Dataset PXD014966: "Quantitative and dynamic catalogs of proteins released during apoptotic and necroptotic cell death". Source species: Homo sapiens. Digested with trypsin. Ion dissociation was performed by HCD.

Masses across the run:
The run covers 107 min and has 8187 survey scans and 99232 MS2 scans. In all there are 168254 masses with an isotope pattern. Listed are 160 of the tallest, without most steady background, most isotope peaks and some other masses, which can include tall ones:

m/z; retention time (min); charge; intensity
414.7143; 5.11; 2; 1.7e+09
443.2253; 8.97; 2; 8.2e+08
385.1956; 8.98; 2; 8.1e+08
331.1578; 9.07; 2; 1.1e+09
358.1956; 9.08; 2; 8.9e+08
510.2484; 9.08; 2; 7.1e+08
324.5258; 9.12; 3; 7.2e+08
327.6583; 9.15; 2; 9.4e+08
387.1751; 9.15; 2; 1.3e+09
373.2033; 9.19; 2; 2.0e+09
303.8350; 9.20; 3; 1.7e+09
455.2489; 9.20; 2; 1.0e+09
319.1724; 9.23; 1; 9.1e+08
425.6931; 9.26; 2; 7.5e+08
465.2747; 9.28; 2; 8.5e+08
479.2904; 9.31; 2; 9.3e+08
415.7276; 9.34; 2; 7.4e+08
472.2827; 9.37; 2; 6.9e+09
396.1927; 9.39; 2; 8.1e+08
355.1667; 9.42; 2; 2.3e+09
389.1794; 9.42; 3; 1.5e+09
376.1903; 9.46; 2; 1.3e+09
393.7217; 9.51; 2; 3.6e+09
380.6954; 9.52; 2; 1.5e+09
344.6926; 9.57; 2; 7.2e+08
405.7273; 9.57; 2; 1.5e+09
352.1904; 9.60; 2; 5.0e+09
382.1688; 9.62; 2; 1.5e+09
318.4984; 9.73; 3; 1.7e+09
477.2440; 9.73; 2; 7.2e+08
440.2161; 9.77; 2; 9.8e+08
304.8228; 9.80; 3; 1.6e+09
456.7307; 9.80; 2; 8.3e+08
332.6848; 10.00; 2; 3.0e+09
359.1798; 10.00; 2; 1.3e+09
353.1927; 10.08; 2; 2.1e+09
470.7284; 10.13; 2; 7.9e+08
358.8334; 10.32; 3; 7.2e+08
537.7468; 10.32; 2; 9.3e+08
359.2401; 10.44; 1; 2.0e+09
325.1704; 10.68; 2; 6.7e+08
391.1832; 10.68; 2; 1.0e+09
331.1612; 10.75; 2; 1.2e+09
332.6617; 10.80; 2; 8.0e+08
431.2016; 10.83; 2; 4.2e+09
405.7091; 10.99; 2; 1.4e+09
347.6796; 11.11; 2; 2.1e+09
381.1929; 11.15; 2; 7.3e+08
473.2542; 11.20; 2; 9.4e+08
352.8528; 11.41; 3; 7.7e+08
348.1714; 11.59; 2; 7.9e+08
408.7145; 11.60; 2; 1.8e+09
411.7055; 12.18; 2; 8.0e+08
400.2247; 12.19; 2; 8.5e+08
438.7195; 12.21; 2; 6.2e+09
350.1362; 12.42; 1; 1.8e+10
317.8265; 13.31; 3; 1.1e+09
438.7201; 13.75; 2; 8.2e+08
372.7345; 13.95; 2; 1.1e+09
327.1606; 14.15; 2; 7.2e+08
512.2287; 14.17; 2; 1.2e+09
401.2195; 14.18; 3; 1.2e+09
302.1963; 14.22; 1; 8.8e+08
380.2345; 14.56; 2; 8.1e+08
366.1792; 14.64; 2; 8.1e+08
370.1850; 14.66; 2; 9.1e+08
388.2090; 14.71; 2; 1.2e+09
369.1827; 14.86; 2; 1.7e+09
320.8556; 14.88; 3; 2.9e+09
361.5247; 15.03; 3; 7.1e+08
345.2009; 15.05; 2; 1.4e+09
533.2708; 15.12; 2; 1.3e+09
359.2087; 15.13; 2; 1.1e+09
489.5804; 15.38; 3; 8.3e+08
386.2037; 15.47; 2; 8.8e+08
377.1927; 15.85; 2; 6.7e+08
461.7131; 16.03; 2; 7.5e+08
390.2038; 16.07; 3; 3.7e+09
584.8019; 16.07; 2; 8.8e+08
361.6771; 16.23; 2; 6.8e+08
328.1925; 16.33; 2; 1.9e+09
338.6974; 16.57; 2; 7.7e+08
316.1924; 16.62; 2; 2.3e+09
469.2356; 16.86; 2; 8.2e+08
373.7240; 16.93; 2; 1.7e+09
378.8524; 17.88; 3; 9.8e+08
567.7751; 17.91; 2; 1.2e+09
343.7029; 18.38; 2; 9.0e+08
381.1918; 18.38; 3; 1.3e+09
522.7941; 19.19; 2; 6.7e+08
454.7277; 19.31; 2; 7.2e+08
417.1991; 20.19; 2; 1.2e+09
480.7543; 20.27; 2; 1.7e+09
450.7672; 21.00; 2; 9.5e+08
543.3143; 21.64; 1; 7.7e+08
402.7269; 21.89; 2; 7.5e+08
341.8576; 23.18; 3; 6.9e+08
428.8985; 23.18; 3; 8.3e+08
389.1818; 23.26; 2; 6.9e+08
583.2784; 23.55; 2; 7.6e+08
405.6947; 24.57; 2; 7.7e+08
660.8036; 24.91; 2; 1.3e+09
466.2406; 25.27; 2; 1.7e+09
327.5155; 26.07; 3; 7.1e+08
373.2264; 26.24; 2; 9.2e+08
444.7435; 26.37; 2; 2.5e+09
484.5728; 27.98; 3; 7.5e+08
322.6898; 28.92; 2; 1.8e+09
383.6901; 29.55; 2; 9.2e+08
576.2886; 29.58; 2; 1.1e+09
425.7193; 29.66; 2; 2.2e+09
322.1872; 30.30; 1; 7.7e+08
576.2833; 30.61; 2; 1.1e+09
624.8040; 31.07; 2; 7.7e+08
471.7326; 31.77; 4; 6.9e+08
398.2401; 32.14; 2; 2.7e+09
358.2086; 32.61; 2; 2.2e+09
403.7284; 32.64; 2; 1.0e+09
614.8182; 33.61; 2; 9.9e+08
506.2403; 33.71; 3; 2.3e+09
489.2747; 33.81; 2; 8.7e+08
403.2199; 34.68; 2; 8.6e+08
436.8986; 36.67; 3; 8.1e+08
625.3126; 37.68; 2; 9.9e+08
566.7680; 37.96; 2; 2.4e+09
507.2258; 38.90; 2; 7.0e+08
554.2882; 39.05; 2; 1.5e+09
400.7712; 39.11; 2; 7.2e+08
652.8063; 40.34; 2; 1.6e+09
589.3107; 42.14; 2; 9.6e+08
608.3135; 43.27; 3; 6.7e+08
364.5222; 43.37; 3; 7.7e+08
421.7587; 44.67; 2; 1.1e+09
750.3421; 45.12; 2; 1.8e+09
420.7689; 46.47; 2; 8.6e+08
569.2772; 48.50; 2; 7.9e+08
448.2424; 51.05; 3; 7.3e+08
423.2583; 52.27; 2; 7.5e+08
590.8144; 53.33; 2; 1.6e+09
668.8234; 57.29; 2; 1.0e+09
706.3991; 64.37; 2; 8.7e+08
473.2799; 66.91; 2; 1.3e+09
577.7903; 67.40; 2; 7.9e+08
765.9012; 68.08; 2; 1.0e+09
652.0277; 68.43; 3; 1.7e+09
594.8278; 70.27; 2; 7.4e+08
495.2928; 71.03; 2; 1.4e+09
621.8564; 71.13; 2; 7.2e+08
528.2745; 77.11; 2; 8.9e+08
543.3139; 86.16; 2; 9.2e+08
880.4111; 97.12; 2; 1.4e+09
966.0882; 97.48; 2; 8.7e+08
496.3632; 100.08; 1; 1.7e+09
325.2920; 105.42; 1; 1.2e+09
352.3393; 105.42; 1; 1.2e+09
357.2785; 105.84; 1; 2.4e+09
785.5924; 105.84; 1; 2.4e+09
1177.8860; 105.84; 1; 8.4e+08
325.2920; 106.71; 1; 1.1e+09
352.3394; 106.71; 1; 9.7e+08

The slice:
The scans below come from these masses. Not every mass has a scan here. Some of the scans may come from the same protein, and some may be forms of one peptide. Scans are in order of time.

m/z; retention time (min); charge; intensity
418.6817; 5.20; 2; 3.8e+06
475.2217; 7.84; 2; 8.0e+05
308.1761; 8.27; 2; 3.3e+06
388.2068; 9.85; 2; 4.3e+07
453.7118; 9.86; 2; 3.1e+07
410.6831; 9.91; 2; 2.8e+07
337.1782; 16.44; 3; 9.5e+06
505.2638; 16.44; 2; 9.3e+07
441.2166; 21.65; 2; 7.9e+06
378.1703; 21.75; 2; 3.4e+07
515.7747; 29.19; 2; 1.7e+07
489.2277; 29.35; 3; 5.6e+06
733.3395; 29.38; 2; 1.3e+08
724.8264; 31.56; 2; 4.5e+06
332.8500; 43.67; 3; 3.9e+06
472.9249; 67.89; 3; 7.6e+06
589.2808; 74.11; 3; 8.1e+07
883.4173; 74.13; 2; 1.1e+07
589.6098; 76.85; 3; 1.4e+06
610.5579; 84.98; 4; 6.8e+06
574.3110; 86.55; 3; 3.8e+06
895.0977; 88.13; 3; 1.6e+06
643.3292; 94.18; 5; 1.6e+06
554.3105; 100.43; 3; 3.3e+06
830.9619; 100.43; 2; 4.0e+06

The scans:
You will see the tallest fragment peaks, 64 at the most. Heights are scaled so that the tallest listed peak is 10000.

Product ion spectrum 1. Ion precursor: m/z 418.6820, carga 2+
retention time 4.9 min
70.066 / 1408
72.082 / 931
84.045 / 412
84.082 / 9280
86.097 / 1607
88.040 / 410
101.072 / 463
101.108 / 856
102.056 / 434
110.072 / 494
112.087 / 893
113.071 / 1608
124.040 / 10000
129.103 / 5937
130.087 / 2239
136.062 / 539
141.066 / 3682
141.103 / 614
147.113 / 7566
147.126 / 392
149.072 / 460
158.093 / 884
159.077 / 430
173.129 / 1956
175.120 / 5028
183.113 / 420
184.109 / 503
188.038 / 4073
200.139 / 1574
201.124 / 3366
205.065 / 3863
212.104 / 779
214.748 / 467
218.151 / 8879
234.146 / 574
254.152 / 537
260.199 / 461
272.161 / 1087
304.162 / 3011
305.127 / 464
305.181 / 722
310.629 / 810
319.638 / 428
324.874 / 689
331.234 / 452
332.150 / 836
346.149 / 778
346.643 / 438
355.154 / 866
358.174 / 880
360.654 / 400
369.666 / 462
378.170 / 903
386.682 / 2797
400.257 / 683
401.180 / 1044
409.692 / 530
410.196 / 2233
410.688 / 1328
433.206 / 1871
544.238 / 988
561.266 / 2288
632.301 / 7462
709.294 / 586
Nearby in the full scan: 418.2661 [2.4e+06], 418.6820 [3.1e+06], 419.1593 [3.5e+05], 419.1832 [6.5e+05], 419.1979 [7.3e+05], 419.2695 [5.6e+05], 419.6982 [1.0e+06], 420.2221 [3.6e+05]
Potential peptides: {"GM[Oxidation]AQEER": "high"}
Source protein: ATP-dependent RNA helicase DDX39A (DDX39A, O00148)
Fragment ions: 84.045 Imm-E-H2O, 101.072 Imm-Q, 102.056 Imm-E, 112.087 Imm-R-NH3, 141.066 b2-CH4SO+, 158.093 y1-NH3+, 175.120 y1+, 205.065 b2+, 212.104 b3-CH4SO+, 304.162 y2+, 386.682 p-CH4SO++, 433.206 y3+, 544.238 y4-NH3+, 561.266 y4+, 632.301 y5+

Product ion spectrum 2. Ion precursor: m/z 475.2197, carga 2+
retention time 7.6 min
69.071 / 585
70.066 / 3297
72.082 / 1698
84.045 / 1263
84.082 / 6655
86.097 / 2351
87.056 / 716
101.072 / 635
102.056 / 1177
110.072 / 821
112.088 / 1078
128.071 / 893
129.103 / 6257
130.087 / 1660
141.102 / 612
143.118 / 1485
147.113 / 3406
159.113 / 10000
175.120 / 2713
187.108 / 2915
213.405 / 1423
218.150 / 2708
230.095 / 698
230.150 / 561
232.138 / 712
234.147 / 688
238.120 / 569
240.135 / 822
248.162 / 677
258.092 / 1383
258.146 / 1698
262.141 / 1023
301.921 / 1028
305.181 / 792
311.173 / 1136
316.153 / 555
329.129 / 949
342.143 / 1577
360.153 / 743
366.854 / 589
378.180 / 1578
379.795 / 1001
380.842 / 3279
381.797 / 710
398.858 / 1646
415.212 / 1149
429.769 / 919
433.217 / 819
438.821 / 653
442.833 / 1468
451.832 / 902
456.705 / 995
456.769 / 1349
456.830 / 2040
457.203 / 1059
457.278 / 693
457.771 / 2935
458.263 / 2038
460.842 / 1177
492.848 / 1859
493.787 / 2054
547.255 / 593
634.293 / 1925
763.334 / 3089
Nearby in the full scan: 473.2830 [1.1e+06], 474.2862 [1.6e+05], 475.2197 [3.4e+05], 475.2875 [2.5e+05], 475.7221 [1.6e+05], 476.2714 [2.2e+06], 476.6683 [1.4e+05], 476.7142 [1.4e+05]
Potential peptides: {"SVESNSNGR": "high"}
Source protein: Pleckstrin (PLEK, P08567)
Fragment ions: 72.082 Imm-V, 84.045 Imm-E-H2O, 87.056 Imm-N, 102.056 Imm-E, 112.088 Imm-R-NH3, 159.113 a2+, 175.120 y1+, 187.108 b2+, 232.138 y2+, 316.153 b3+, 415.212 y4-H2O+, 433.217 y4+, 547.255 y5+, 634.293 y6+, 763.334 y7+

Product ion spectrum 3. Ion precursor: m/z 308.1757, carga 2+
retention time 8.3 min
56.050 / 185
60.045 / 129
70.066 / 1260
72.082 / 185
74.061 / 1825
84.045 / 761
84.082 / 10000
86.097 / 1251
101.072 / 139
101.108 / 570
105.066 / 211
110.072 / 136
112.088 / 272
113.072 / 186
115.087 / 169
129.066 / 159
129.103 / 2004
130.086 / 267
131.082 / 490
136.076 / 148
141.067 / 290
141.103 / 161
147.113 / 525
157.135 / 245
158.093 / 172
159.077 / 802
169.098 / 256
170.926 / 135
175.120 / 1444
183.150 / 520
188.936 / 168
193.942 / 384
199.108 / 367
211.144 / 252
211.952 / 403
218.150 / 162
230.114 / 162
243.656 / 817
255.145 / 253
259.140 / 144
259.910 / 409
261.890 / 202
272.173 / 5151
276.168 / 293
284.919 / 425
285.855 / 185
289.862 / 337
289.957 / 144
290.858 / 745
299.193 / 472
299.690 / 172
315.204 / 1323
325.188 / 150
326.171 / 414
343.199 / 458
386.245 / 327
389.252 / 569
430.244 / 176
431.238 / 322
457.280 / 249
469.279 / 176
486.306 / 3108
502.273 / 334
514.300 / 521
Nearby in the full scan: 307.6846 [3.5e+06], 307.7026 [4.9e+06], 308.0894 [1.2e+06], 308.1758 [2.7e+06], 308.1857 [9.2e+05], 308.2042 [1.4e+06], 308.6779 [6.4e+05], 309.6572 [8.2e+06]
Potential peptides: {"TGAAPAK": "high"}
Source protein: Dihydrolipoyllysine-residue succinyltransferase component of 2-oxoglutarate dehydrogenase complex, mitochondrial (DLST, P36957)
Fragment ions: 70.066 Imm-P, 74.061 a1+, 84.082 Imm-K-NH3, 101.108 Imm-K, 129.103 y1-H2O+, 130.086 y1-NH3+, 131.082 a2+, 141.067 b2-H2O+, 147.113 y1+, 159.077 b2+, 218.150 y2+, 230.114 b3+, 315.204 y3+, 386.245 y4+, 457.280 y5+, 514.300 y6+

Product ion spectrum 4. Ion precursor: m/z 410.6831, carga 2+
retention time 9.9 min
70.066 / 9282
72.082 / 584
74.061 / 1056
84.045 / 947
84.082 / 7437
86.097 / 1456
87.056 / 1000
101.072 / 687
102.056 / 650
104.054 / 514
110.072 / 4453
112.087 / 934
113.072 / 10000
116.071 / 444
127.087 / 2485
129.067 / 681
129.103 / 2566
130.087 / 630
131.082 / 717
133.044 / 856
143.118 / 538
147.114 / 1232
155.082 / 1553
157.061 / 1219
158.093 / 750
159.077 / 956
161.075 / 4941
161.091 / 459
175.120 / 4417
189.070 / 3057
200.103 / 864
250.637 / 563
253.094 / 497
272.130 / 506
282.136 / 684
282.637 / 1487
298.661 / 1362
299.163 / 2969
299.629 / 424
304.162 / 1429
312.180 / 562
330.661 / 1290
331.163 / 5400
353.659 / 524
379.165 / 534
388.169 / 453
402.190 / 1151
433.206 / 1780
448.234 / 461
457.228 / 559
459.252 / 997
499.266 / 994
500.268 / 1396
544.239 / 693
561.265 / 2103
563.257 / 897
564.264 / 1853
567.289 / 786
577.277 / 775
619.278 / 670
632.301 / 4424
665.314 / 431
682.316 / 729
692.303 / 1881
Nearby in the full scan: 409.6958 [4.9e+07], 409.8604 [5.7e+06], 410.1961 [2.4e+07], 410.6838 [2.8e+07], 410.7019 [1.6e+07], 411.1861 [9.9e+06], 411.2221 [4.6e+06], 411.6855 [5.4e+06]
Relative to scan 1, this peptide measures about 16.00 Da lighter. Shared peaks include that scan's y1+, y2+, y3+, y4+ and y5+. Moved by the same mass: scan 1's b2+ to 189.070.
Potential peptides: {"GMAQEER": "high"}
Source protein: ATP-dependent RNA helicase DDX39A (DDX39A, O00148)
Fragment ions: 84.045 Imm-E-H2O, 101.072 Imm-Q, 102.056 Imm-E, 104.054 Imm-M, 112.087 Imm-R-NH3, 158.093 y1-NH3+, 161.075 a2+, 175.120 y1+, 189.070 b2+, 272.130 y4-H2O++, 304.162 y2+, 388.169 b4+, 433.206 y3+, 544.239 y4-NH3+, 561.265 y4+, 632.301 y5+

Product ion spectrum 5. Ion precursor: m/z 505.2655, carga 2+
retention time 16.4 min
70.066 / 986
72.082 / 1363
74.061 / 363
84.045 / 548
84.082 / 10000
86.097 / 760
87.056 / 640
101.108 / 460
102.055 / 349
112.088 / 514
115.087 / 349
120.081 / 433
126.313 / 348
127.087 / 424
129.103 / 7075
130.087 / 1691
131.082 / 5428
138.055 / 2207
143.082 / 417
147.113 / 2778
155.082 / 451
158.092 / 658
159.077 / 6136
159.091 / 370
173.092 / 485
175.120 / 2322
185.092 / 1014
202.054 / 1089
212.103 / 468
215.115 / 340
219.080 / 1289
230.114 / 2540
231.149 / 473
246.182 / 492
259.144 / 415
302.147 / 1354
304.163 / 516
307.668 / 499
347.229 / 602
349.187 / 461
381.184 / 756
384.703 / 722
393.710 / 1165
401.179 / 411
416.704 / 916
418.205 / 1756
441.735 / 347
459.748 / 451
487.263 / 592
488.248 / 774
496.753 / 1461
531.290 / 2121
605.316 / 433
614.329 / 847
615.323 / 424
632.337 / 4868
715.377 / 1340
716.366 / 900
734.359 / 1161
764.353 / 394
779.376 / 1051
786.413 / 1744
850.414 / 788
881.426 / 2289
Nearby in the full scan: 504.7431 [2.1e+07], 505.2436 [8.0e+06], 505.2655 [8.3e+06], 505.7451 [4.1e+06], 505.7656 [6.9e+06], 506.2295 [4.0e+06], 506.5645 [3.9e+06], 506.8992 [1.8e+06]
Potential peptides: {"KFEEETVK": "high"}
Source protein: Eukaryotic translation initiation factor 5B (EIF5B, O60841)
Fragment ions: 72.082 Imm-V, 74.061 Imm-T, 84.045 Imm-E-H2O, 84.082 Imm-K-NH3, 101.108 a1+, 102.055 Imm-E, 120.081 Imm-F, 129.103 y1-H2O+, 130.087 y1-NH3+, 147.113 y1+, 246.182 y2+, 259.144 b2-NH3+, 347.229 y3+, 496.753 p-NH3++, 605.316 y5+, 734.359 y6+, 764.353 b6+, 881.426 y7+

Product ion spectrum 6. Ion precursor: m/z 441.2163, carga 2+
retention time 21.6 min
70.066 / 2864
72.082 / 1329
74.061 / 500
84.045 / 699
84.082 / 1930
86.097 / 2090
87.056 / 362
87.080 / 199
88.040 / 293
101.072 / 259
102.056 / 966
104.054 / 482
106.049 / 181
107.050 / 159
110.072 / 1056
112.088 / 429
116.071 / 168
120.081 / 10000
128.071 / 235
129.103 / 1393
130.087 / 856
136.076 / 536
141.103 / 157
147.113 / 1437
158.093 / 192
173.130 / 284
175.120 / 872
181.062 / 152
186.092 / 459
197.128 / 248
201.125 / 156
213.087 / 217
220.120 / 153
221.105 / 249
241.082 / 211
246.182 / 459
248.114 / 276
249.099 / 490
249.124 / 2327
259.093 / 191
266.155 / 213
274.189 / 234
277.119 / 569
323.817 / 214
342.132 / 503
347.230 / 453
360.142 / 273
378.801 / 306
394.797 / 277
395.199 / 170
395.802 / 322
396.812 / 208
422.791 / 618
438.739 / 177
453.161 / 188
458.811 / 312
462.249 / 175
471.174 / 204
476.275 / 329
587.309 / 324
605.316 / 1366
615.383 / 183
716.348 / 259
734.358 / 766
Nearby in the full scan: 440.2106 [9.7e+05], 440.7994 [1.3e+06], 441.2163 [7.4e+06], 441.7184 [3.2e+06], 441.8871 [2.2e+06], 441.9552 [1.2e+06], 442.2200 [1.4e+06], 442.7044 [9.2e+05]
Against scan 5, the neutral mass is about 128.10 Da lighter. The peaks in common include scan 5's y1+, y2+, y3+, y5+ and y6+.
Potential peptides: {"FEEETVK": "high"}
Source protein: Eukaryotic translation initiation factor 5B (EIF5B, O60841)
Fragment ions: 72.082 Imm-V, 74.061 Imm-T, 84.045 Imm-E-H2O, 84.082 Imm-K-NH3, 102.056 Imm-E, 120.081 Imm-F, 129.103 y1-H2O+, 130.087 y1-NH3+, 147.113 y1+, 173.130 TV-CO internal, 201.125 TV internal, 241.082 EE-H2O internal, 246.182 y2+, 249.124 a2+, 259.093 EE internal, 277.119 b2+, 342.132 EET-H2O internal, 347.230 y3+, 360.142 EET internal, 476.275 y4+, 587.309 y5-H2O+, 605.316 y5+, 716.348 y6-H2O+, 734.358 y6+

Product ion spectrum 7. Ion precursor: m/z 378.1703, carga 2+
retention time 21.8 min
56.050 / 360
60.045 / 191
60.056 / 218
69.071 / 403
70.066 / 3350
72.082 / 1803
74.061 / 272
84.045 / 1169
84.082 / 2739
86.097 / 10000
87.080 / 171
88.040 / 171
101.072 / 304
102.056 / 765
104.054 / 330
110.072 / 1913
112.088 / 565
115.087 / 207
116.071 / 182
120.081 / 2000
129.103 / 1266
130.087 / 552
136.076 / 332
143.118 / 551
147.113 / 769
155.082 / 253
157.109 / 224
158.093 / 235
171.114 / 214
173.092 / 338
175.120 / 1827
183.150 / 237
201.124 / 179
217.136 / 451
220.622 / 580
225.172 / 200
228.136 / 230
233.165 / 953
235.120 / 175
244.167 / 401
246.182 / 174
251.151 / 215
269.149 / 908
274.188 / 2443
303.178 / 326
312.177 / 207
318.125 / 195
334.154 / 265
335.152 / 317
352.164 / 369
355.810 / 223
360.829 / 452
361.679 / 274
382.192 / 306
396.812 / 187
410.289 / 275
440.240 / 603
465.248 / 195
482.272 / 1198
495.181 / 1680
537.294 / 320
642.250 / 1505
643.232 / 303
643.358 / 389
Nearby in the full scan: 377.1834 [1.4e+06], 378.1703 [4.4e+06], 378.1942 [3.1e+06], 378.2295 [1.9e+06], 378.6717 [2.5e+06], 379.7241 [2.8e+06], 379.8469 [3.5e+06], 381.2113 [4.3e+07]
Potential peptides: unknown

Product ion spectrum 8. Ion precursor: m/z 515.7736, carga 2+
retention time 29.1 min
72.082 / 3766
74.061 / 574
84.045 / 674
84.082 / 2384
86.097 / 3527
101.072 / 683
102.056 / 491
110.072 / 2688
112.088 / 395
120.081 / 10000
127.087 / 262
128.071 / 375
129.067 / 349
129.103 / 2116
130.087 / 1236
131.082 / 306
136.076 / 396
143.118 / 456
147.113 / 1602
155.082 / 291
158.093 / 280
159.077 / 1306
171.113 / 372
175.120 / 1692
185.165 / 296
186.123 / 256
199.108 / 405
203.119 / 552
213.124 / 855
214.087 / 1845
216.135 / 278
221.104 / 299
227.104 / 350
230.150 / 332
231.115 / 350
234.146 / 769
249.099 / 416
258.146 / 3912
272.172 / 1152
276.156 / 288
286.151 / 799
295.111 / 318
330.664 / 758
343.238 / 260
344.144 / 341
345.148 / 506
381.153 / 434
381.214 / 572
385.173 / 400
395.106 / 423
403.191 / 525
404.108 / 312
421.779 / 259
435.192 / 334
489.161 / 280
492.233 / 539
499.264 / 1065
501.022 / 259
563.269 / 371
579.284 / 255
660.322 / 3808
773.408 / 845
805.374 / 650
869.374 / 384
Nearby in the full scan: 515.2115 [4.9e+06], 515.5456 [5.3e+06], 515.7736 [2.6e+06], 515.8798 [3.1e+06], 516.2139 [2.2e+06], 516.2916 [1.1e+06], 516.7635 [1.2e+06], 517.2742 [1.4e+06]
Potential peptides: {"TGVIPASEEK": "high"}
Source protein: Eukaryotic translation initiation factor 5B (EIF5B, O60841)
Fragment ions: 72.082 Imm-V, 74.061 a1+, 84.045 Imm-E-H2O, 84.082 Imm-K-NH3, 86.097 Imm-L/I, 102.056 Imm-E, 129.103 y1-H2O+, 130.087 y1-NH3+, 131.082 a2+, 147.113 y1+, 159.077 b2+, 230.150 a3+, 258.146 b3+, 276.156 y2+, 330.664 y6++, 385.173 PASE internal, 492.233 y4+, 563.269 y5+, 660.322 y6+, 773.408 y7+

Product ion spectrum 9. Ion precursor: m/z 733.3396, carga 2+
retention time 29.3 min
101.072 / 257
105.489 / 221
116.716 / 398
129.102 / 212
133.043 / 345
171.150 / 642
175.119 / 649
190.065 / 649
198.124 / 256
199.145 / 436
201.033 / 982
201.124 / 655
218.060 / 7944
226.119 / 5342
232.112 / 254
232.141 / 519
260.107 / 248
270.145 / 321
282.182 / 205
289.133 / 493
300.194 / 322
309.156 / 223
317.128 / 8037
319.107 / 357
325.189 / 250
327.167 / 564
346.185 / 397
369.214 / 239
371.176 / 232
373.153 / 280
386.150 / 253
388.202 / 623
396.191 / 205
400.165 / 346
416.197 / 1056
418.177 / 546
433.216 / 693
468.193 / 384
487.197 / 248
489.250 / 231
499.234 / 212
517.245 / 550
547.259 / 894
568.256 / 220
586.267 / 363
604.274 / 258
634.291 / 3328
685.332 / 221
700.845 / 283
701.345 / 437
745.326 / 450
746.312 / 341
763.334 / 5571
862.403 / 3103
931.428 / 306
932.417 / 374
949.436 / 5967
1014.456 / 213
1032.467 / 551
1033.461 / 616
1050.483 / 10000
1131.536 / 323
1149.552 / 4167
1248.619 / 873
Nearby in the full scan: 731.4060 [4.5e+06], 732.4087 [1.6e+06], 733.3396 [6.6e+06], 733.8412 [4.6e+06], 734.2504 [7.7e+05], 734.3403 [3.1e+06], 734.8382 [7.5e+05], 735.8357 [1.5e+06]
Relative to scan 2, the neutral mass is about 516.24 Da heavier. The peaks in common include scan 2's y1+, y2+, y4+, y5+, y6+ and y7+.
Potential peptides: {"GC[Carbamidomethyl]VVTSVESNSNGR": "high"}
Source protein: Pleckstrin (PLEK, P08567)
Fragment ions: 133.043 Imm-C(cam), 171.150 VV-CO internal, 175.119 y1+, 190.065 a2+, 199.145 VV internal, 201.124 VT internal, 218.060 b2+, 232.112 C[Carbamidomethyl]V-CO internal, 232.141 y2+, 260.107 C[Carbamidomethyl]V internal, 282.182 VVT-H2O internal, 289.133 a3+, 300.194 VVT internal, 317.128 b3+, 346.185 y3+, 388.202 a4+, 416.197 b4+, 433.216 y4+, 489.250 a5+, 499.234 b5-H2O+, 517.245 b5+, 547.259 y5+, 586.267 b6-H2O+, 604.274 b6+, 634.291 y6+, 685.332 b7-H2O+, 745.326 y7-H2O+, 746.312 y7-NH3+, 763.334 y7+, 862.403 y8+, 931.428 y9-H2O+, 932.417 y9-NH3+, 949.436 y9+, 1032.467 y10-H2O+, 1033.461 b10+, 1050.483 y10+, 1131.536 y11-H2O+, 1149.552 y11+, 1248.619 y12+

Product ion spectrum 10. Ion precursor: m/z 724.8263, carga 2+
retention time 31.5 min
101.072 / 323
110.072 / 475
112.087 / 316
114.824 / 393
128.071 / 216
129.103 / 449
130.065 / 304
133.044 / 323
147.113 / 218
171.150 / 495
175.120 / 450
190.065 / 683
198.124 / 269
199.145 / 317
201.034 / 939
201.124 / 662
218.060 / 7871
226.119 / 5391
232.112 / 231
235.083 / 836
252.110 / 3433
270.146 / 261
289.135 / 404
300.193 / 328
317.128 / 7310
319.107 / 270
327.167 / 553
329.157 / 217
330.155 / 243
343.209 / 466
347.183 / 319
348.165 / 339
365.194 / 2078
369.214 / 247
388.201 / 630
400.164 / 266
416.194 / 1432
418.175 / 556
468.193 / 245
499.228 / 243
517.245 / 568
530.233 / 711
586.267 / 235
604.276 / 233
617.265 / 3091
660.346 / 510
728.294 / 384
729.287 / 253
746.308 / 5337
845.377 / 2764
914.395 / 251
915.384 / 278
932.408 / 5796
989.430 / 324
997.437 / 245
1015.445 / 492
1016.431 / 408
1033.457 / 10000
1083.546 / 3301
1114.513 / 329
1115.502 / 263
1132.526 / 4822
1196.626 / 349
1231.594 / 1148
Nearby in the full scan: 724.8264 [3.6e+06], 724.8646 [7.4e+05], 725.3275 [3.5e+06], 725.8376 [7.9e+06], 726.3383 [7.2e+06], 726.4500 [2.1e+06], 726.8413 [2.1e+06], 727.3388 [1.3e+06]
Against scan 9, the neutral mass is about 17.03 Da lighter. Shared peaks include scan 9's b2+, b3+, b4+, b5+, b6+, b10+ and y1+. Shifted by that mass: scan 9's y3+ to 329.157, y5+ to 530.233, y6+ to 617.265, y7+ to 746.308, y8+ to 845.377.
Potential peptides: {"GC[Carbamidomethyl]VVTSVESNSN[Ammonia-loss]GR": "low", "GC[Carbamidomethyl]VVTSVESN[Ammonia-loss]SNGR": "very low"}
The fragments leave the site open.
Source protein: Pleckstrin (PLEK, P08567), if the peptide is right
Fragment ions under the best match: 112.087 Imm-R-NH3, 133.044 Imm-C(cam), 171.150 VV-CO internal, 175.120 y1+, 190.065 a2+, 199.145 VV internal, 201.124 VT internal, 218.060 b2+, 289.135 a3+, 300.193 VVT internal, 317.128 b3+, 329.157 y3+, 388.201 a4+, 416.194 b4+, 517.245 b5+, 530.233 y5+, 586.267 b6-H2O+, 604.276 b6+, 617.265 y6+, 728.294 y7-H2O+, 729.287 y7-NH3+, 746.308 y7+, 845.377 y8+, 914.395 y9-H2O+, 915.384 y9-NH3+, 932.408 y9+, 1015.445 b10-H2O+, 1016.431 b10-NH3+, 1033.457 b10+, 1114.513 y11-H2O+, 1115.502 y11-NH3+, 1132.526 y11+, 1231.594 y12+

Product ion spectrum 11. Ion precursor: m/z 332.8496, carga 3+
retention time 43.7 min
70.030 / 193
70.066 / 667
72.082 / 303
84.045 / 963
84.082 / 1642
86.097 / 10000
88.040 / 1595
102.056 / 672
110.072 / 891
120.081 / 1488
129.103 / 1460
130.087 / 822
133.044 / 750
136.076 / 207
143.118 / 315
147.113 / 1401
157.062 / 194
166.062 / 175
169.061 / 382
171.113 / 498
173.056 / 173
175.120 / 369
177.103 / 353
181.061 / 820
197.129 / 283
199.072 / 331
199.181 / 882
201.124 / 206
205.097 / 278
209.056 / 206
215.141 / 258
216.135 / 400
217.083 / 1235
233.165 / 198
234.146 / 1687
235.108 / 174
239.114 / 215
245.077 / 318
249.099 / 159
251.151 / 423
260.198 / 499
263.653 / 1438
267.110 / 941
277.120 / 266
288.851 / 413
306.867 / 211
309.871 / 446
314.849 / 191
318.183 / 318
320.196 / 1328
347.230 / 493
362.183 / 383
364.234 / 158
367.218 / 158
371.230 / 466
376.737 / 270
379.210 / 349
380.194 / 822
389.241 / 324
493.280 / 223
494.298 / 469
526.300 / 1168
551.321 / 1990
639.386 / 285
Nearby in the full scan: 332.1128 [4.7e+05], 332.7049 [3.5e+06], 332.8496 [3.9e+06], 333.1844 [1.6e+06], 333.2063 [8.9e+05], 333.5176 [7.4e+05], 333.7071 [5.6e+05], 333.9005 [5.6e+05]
Potential peptides: {"DELIHELK": "high"}
Source protein: Eukaryotic translation initiation factor 5B (EIF5B, O60841)
Fragment ions: 84.045 Imm-E-H2O, 84.082 Imm-K-NH3, 86.097 Imm-L/I, 88.040 a1+, 102.056 Imm-E, 110.072 Imm-H, 129.103 y1-H2O+, 130.087 y1-NH3+, 147.113 y1+, 217.083 a2+, 239.114 HE-CO internal, 245.077 b2+, 249.099 HE-H2O internal, 251.151 IH internal, 260.198 y2+, 263.653 y4++, 267.110 HE internal, 320.196 y5++, 362.183 IHE-H2O internal, 364.234 LIH internal, 371.230 y3-H2O+, 376.737 y6++, 380.194 IHE internal, 389.241 y3+, 493.280 ELIH internal, 526.300 y4+, 639.386 y5+

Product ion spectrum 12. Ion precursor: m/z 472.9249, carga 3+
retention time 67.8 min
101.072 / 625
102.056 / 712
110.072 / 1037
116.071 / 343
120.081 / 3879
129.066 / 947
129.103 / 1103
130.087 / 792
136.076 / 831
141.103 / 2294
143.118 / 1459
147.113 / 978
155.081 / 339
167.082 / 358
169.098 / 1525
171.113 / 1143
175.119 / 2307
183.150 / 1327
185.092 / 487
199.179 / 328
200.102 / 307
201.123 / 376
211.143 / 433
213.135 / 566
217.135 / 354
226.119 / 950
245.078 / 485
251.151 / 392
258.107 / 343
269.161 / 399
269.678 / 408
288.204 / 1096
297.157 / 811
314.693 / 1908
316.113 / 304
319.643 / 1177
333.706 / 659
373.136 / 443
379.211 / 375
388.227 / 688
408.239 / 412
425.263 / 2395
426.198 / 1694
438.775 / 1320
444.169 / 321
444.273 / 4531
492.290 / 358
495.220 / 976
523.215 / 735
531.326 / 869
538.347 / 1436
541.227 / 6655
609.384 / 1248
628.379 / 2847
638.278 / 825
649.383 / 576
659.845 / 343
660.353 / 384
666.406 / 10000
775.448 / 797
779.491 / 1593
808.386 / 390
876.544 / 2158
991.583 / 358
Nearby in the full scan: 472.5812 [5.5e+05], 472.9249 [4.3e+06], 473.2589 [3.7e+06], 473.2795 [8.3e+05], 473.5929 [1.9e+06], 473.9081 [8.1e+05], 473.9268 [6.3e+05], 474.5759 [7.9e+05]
Potential peptides: {"PAGAEDPLGAIHLR": "high"}
Source protein: Pleckstrin (PLEK, P08567)
Fragment ions: 101.072 AG-CO internal, 102.056 Imm-E, 110.072 Imm-H, 129.066 AG internal, 141.103 a2+, 143.118 LG-CO internal, 169.098 b2+, 171.113 LG internal, 175.119 y1+, 183.150 PL-CO internal, 200.102 AGA internal, 211.143 PL internal, 213.135 y3++, 226.119 b3+, 245.078 ED internal, 251.151 IH internal, 258.107 GAE internal, 269.161 a4+, 269.678 y4++, 288.204 y2+, 297.157 b4+, 316.113 AED internal, 333.706 y6++, 373.136 GAED internal, 379.211 GAIH internal, 408.239 y3-NH3+, 425.263 y3+, 426.198 b5+, 438.775 y8++, 523.215 b6-H2O+, 538.347 y4+, 541.227 b6+, 609.384 y5+, 638.278 b7+, 649.383 y6-NH3+, 660.353 y13++, 666.406 y6+, 779.491 y7+, 808.386 b9+, 876.544 y8+

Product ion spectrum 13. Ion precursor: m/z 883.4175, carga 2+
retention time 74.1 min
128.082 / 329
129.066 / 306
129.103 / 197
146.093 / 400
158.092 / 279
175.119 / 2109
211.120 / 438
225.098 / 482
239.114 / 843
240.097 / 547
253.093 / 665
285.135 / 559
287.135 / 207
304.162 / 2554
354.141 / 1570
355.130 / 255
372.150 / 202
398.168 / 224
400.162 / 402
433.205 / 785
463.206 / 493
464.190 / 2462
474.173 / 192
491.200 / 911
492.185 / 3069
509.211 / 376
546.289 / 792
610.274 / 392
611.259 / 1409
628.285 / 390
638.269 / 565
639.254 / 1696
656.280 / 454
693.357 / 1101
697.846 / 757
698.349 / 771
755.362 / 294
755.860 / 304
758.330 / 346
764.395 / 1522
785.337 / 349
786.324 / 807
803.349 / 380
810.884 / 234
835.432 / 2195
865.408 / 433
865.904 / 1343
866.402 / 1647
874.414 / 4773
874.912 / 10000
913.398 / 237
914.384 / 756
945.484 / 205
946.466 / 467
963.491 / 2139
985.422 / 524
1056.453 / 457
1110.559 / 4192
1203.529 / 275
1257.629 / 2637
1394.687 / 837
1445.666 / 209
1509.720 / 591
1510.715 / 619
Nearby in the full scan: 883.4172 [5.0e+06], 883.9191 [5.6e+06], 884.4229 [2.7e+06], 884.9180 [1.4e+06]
Potential peptides: {"QQDHFFQAAFLEER": "high"}
Source protein: Pleckstrin (PLEK, P08567)
Fragment ions: 158.092 y1-NH3+, 175.119 y1+, 225.098 DH-CO internal, 239.114 b2-H2O+, 240.097 b2-NH3+, 253.093 DH internal, 285.135 HF internal, 287.135 y2-NH3+, 304.162 y2+, 354.141 b3-H2O+, 372.150 b3+, 400.162 DHF internal, 433.205 y3+, 491.200 b4-H2O+, 492.185 b4-NH3+, 509.211 b4+, 546.289 y4+, 628.285 a5+, 638.269 b5-H2O+, 639.254 b5-NH3+, 656.280 b5+, 693.357 y5+, 697.846 y11++, 698.349 y11++ iso1, 755.362 y12++, 755.860 y12++ iso1, 764.395 y6+, 785.337 b6-H2O+, 786.324 b6-NH3+, 803.349 b6+, 810.884 y13-NH3++, 835.432 y7+, 874.414 p-H2O++, 874.912 p-NH3++, 913.398 b7-H2O+, 914.384 b7-NH3+, 945.484 y8-H2O+, 946.466 y8-NH3+, 963.491 y8+, 985.422 b8-NH3+, 1056.453 b9-NH3+, 1110.559 y9+, 1203.529 b10-NH3+, 1257.629 y10+, 1394.687 y11+, 1509.720 y12+, 1510.715 y12+ iso1

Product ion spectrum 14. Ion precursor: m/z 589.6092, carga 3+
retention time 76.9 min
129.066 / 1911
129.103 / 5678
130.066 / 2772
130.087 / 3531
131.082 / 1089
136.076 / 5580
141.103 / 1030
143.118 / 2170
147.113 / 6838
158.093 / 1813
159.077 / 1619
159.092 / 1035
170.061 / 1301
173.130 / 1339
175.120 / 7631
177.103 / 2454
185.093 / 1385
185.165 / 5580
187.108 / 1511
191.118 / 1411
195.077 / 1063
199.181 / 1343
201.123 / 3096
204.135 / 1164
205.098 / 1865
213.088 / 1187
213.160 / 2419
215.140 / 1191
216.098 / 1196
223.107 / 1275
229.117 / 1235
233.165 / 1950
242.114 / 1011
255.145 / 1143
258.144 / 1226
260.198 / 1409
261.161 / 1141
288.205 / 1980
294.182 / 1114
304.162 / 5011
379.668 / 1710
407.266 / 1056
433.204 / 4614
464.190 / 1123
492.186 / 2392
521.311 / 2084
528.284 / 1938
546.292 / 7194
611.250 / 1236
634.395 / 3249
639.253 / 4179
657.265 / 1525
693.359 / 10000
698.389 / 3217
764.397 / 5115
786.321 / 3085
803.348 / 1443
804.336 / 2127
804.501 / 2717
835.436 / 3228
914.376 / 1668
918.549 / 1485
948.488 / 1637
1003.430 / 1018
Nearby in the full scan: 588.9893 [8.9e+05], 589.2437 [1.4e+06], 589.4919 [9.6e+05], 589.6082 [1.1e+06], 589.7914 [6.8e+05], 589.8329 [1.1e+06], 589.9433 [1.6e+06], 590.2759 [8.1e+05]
Against scan 13, this peptide measures about 0.99 Da heavier. The peaks in common include scan 13's y1+, y2+, y3+, y4+, y5+, y6+ and y7+. Moved by the same mass: that scan's b5+ to 657.265, b6+ to 804.336.
Potential peptides: {"Q[Deamidated]QDHFFQAAFLEER": "medium", "QQ[Deamidated]DHFFQAAFLEER": "very low"}
The fragments leave the site open.
Source protein: Pleckstrin (PLEK, P08567)
Fragment ions under the best match: 158.093 y1-NH3+, 175.120 y1+, 304.162 y2+, 433.204 y3+, 492.186 b4-H2O+, 528.284 y4-H2O+, 546.292 y4+, 639.253 b5-H2O+, 657.265 b5+, 693.359 y5+, 764.397 y6+, 786.321 b6-H2O+, 804.336 b6+, 835.436 y7+, 914.376 b7-H2O+, 1003.430 b8+

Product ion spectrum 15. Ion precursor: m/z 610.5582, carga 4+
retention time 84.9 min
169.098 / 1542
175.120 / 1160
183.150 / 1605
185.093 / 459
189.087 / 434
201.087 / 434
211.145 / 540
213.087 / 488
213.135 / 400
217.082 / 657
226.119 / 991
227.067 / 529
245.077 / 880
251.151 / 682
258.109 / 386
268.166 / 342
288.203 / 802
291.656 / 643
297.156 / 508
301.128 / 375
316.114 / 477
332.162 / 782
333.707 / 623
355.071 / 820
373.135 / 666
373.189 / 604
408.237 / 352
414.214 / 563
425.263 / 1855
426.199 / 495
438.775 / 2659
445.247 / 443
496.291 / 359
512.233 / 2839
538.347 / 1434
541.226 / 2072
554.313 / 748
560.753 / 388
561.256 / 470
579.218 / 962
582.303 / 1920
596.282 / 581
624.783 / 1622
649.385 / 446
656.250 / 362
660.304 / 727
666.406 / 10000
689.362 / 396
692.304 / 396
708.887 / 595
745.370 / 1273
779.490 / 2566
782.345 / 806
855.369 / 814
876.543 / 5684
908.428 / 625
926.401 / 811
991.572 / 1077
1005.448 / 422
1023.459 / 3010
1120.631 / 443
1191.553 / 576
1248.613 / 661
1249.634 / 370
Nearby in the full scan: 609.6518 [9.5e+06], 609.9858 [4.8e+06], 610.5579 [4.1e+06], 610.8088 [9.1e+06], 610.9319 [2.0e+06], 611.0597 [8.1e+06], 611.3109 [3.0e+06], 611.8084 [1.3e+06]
Against scan 12, this peptide measures about 1022.45 Da heavier. Shared peaks include that scan's y3+, y3++, y4+, y6+, y6++, y7+, y8+ and y8++.
Potential peptides: {"PAYLHYYDPAGAEDPLGAIHLR": "high"}
Source protein: Pleckstrin (PLEK, P08567)
Fragment ions: 169.098 b2+, 175.120 y1+, 183.150 PL-CO internal, 185.093 DP-CO internal, 201.087 AE internal, 211.145 PL internal, 213.087 DP internal, 213.135 y3++, 217.082 ED-CO internal, 226.119 PAG internal, 227.067 ED-H2O internal, 245.077 ED internal, 251.151 LH internal, 258.109 GAE internal, 268.166 PLG internal, 288.203 y2+, 291.656 b5++, 297.156 PAGA internal, 301.128 HY internal, 316.114 AED internal, 332.162 b3+, 333.707 y6++, 373.135 GAED internal, 373.189 b6++, 408.237 y3-NH3+, 414.214 YLH internal, 425.263 y3+, 426.199 PAGAE internal, 438.775 y8++, 445.247 b4+, 496.291 y9++, 512.233 b8++, 538.347 y4+, 541.226 PAGAED internal, 554.313 a5+, 560.753 b9++, 561.256 b9++ iso1, 579.218 HYYD internal, 582.303 b5+, 596.282 b10++, 624.783 b11++, 649.385 y6-NH3+, 660.304 b12++, 666.406 y6+, 708.887 y14++, 745.370 b6+, 779.490 y7+, 782.345 b14++, 876.543 y8+, 908.428 b7+, 991.572 y9+, 1005.448 b8-H2O+, 1023.459 b8+, 1191.553 b10+

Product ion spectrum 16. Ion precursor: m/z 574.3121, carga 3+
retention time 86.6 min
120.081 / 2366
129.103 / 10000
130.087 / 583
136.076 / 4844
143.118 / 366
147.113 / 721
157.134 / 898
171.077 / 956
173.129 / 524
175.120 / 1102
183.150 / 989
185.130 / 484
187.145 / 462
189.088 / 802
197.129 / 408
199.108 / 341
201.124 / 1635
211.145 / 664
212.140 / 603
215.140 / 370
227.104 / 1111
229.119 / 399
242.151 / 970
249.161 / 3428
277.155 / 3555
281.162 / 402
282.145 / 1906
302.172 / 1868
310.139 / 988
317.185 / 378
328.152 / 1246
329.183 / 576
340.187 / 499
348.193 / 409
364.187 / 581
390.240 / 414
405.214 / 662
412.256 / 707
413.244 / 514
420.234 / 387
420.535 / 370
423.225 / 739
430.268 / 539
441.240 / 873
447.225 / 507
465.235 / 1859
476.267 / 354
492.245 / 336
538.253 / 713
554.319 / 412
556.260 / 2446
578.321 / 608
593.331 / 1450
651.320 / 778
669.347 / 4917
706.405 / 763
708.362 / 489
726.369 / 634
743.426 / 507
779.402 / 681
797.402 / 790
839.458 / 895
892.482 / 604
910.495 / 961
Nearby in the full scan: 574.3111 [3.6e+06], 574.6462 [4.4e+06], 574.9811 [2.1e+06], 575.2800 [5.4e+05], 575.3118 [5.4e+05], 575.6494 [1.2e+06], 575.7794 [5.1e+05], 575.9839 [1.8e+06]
Potential peptides: {"LPETIDLGALYLSM[Carbamidomethyl]K": "medium"}
Source protein: Pleckstrin (PLEK, P08567), if the peptide is right
Fragment ions: 129.103 y1-H2O+, 130.087 y1-NH3+, 136.076 Imm-Y, 147.113 y1+, 183.150 a2+, 211.145 b2+, 242.151 LGA internal, 310.139 PET-H2O internal, 328.152 PET internal, 340.187 b3+, 348.193 ALY internal, 364.187 YLS internal, 390.240 LYL internal, 405.214 GALY internal, 413.244 a4+, 423.225 b4-H2O+, 441.240 b4+, 554.319 b5+, 556.260 PETID internal, 669.347 b6+, 839.458 b8+, 892.482 b9-H2O+, 910.495 b9+

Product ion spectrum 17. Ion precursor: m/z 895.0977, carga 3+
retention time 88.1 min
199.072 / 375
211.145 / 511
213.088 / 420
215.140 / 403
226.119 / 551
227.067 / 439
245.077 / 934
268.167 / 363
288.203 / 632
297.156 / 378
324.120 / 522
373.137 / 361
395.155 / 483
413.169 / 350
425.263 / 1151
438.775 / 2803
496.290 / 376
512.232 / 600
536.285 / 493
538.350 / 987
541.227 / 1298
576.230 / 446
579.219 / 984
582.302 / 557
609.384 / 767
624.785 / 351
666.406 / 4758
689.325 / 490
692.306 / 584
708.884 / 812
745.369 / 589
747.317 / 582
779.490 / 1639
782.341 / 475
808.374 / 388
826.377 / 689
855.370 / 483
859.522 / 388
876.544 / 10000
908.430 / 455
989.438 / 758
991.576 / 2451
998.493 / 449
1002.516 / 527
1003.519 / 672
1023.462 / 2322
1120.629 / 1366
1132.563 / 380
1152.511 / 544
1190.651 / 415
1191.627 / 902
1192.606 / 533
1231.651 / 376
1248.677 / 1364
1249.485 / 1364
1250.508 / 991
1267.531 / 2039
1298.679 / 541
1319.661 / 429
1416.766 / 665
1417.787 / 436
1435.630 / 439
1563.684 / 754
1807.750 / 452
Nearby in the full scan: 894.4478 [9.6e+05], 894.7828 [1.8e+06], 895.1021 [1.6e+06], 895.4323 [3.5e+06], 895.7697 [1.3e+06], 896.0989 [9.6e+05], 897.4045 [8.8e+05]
Compared with scan 15, the neutral mass is about 244.07 Da heavier. The peaks in common include that scan's y4+, y6+, y7+, y8+, y8++, y9+, y9++ and y14++. Shifted by that mass: scan 15's b2+ to 413.169 (b4+ here), b3+ to 576.230 (b5+ here), b4+ to 689.325 (b6+ here), b5+ to 826.377 (b7+ here), b6+ to 989.438 (b8+ here).
Potential peptides: {"EDPAYLHYYDPAGAEDPLGAIHLR": "high"}
Source protein: Pleckstrin (PLEK, P08567)
Fragment ions: 211.145 PL internal, 213.088 DP internal, 226.119 PAG internal, 227.067 b2-H2O+, 245.077 b2+, 268.167 PLG internal, 288.203 y2+, 297.156 PAGA internal, 324.120 b3-H2O+, 373.137 GAED internal, 395.155 b4-H2O+, 413.169 b4+, 425.263 y3+, 438.775 y8++, 496.290 y9++, 538.350 y4+, 541.227 PAGAED internal, 576.230 b5+, 579.219 HYYD internal, 582.302 PAYLH internal, 609.384 y5+, 666.406 y6+, 689.325 b6+, 708.884 y14++, 745.369 PAYLHY internal, 779.490 y7+, 782.341 b14++, 808.374 b7-H2O+, 826.377 b7+, 859.522 y8-NH3+, 876.544 y8+, 989.438 b8+, 991.576 y9+, 1152.511 b9+, 1231.651 y12-NH3+, 1248.677 y12+, 1267.531 b10+, 1416.766 y14+, 1435.630 b12+, 1563.684 b14+, 1807.750 b16+

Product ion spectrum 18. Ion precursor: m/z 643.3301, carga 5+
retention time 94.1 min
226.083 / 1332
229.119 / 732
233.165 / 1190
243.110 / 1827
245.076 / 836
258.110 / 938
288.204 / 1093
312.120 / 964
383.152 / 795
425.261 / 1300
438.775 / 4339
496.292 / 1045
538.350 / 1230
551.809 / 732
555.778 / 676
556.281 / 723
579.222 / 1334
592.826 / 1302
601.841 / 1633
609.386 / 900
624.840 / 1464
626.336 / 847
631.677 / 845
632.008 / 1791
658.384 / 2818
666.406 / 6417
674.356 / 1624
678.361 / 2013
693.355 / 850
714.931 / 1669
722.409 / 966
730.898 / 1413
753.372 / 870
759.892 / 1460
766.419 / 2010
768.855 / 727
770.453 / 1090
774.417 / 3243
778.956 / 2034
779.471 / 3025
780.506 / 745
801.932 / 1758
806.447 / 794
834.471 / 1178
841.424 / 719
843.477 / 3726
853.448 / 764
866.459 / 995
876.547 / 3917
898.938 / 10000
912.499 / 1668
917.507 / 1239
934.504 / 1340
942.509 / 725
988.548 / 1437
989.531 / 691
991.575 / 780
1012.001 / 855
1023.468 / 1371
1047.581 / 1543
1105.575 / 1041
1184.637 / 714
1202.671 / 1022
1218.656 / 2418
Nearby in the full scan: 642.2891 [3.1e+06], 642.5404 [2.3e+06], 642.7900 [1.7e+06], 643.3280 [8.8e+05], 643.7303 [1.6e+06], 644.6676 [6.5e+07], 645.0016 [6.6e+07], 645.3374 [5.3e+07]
Compared with scan 17, this peptide measures about 529.34 Da heavier. Shared peaks include that scan's y3+, y4+, y5+, y6+, y8+, y8++, y9+ and y9++. Shifted by that mass: that scan's b2+ to 774.417 (b6+ here), b4+ to 942.509 (b8+ here), b5+ to 1105.575 (b9+ here), b6+ to 1218.656 (b10+ here).
Potential peptides: {"FILREDPAYLHYYDPAGAEDPLGAIHLR": "high"}
Source protein: Pleckstrin (PLEK, P08567)
Fragment ions: 233.165 a2+, 245.076 ED internal, 258.110 GAE internal, 288.204 y2+, 425.261 y3+, 438.775 y8++, 496.292 y9++, 538.350 y4+, 551.809 y10-H2O++, 579.222 HYYD internal, 609.386 y5+, 624.840 y12++, 666.406 y6+, 678.361 b11++, 759.892 b12++, 774.417 b6+, 841.424 b13++, 876.547 y8+, 898.938 b14++, 942.509 b8+, 991.575 y9+, 1105.575 b9+, 1218.656 b10+

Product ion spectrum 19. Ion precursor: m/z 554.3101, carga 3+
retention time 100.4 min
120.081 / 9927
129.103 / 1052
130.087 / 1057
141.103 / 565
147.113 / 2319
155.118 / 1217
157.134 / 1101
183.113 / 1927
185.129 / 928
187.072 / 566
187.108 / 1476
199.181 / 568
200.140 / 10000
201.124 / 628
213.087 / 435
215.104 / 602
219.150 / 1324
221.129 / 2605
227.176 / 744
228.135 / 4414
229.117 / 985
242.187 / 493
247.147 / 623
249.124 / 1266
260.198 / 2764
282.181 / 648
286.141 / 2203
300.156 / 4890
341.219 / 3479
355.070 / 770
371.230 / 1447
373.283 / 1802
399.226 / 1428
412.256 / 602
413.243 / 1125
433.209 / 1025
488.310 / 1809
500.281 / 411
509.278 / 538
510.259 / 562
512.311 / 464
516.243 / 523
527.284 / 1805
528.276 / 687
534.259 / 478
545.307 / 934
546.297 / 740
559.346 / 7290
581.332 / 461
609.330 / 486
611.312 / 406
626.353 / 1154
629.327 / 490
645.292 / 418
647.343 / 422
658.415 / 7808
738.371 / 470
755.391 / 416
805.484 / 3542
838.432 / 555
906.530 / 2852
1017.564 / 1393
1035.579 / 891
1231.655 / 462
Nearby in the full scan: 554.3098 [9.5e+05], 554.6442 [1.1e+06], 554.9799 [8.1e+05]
Potential peptides: {"NLLADVETFVADILK": "high"}
Source protein: Src kinase-associated phosphoprotein 2 (SKAP2, O75563)
Fragment ions: 120.081 Imm-F, 129.103 y1-H2O+, 130.087 y1-NH3+, 147.113 y1+, 157.134 LA-CO internal, 185.129 LA internal, 187.072 AD internal, 187.108 DV-CO internal, 199.181 LL-CO internal, 200.140 a2+, 201.124 VE-CO internal, 215.104 DV internal, 219.150 FV-CO internal, 221.129 TF-CO internal, 227.176 LL internal, 228.135 b2+, 229.117 VE internal, 242.187 y2-H2O+, 247.147 FV internal, 249.124 TF internal, 260.198 y2+, 286.141 ADV internal, 300.156 LAD internal, 341.219 b3+, 373.283 y3+, 399.226 LADV internal, 412.256 b4+, 413.243 LLAD internal, 433.209 FVAD internal, 488.310 y4+, 509.278 b5-H2O+, 510.259 b5-NH3+, 527.284 b5+, 559.346 y5+, 609.330 b6-NH3+, 626.353 b6+, 658.415 y6+, 738.371 b7-NH3+, 755.391 b7+, 805.484 y7+, 838.432 b8-H2O+, 906.530 y8+, 1017.564 y9-H2O+, 1035.579 y9+, 1231.655 y11-H2O+

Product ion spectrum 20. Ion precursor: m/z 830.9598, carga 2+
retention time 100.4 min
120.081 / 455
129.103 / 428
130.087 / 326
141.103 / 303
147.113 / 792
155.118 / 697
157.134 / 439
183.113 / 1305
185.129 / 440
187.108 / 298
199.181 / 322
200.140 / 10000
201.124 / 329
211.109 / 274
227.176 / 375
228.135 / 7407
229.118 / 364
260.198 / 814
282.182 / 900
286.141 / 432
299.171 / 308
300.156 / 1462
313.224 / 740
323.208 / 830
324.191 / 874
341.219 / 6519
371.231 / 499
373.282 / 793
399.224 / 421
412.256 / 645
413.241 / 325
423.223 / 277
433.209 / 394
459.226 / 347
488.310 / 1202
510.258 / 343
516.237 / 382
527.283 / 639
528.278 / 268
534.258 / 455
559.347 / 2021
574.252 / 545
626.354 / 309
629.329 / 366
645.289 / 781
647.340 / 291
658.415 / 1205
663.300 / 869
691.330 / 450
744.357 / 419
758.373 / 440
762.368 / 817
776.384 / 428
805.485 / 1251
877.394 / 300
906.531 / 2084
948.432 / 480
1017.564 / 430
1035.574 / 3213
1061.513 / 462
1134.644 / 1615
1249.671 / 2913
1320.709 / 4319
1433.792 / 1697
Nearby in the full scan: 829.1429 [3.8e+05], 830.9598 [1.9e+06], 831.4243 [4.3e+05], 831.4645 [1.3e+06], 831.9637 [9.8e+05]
Same neutral mass as scan 19, at another charge and at about the same time. Recurring here: scan 19's y2+, y3+, y4+, y5+, y6+, y7+, y8+ and y9+.
Potential peptides: {"NLLADVETFVADILK": "high"}
Source protein: Src kinase-associated phosphoprotein 2 (SKAP2, O75563)
Fragment ions: 120.081 Imm-F, 129.103 y1-H2O+, 130.087 y1-NH3+, 147.113 y1+, 157.134 LA-CO internal, 185.129 LA internal, 199.181 LL-CO internal, 200.140 a2+, 201.124 VE-CO internal, 211.109 b2-NH3+, 227.176 LL internal, 228.135 b2+, 229.118 VE internal, 260.198 y2+, 286.141 ADV internal, 300.156 LAD internal, 313.224 a3+, 323.208 b3-H2O+, 324.191 b3-NH3+, 341.219 b3+, 373.282 y3+, 399.224 LADV internal, 412.256 b4+, 413.241 LLAD internal, 433.209 FVAD internal, 488.310 y4+, 510.258 b5-NH3+, 527.283 b5+, 559.347 y5+, 626.354 b6+, 658.415 y6+, 805.485 y7+, 906.531 y8+, 1017.564 y9-H2O+, 1035.574 y9+, 1134.644 y10+, 1249.671 y11+, 1320.709 y12+, 1433.792 y13+

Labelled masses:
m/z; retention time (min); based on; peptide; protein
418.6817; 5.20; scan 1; GM[Oxidation]AQEER; DDX39A
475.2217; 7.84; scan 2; SVESNSNGR; PLEK
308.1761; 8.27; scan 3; TGAAPAK; DLST
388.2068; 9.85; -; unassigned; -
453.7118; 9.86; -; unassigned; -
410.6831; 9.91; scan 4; GMAQEER; DDX39A
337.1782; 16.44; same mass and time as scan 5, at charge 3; KFEEETVK; EIF5B
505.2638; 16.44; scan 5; KFEEETVK; EIF5B
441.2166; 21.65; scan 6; FEEETVK; EIF5B
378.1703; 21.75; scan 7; unassigned; -
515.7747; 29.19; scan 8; TGVIPASEEK; EIF5B
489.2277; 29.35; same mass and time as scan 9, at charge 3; GC[Carbamidomethyl]VVTSVESNSNGR; PLEK
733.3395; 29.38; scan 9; GC[Carbamidomethyl]VVTSVESNSNGR; PLEK
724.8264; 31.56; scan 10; GC[Carbamidomethyl]VVTSVESNSN[Ammonia-loss]GR (uncertain); PLEK, if the peptide is right
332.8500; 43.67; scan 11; DELIHELK; EIF5B
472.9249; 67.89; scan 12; PAGAEDPLGAIHLR; PLEK
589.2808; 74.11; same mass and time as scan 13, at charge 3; QQDHFFQAAFLEER; PLEK
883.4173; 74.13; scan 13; QQDHFFQAAFLEER; PLEK
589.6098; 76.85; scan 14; Q[Deamidated]QDHFFQAAFLEER (site uncertain); PLEK
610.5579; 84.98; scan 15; PAYLHYYDPAGAEDPLGAIHLR; PLEK
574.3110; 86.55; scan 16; LPETIDLGALYLSM[Carbamidomethyl]K (uncertain); PLEK, if the peptide is right
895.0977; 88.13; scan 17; EDPAYLHYYDPAGAEDPLGAIHLR; PLEK
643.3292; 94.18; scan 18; FILREDPAYLHYYDPAGAEDPLGAIHLR; PLEK
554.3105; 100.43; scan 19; NLLADVETFVADILK; SKAP2
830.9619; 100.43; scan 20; NLLADVETFVADILK; SKAP2

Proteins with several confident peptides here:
- Scans 2, 9, 12, 13, 14, 15, 17 and 18: 7 peptides of Pleckstrin (PLEK, P08567). These scans cover residues 76-89 and 266-307 of its 350 residues. Scans 10 and 16 may belong here too.
- Scans 5, 6, 8 and 11: 4 peptides of Eukaryotic translation initiation factor 5B (EIF5B, O60841). These scans cover residues 275-282, 289-298 and 961-968 of its 1220 residues.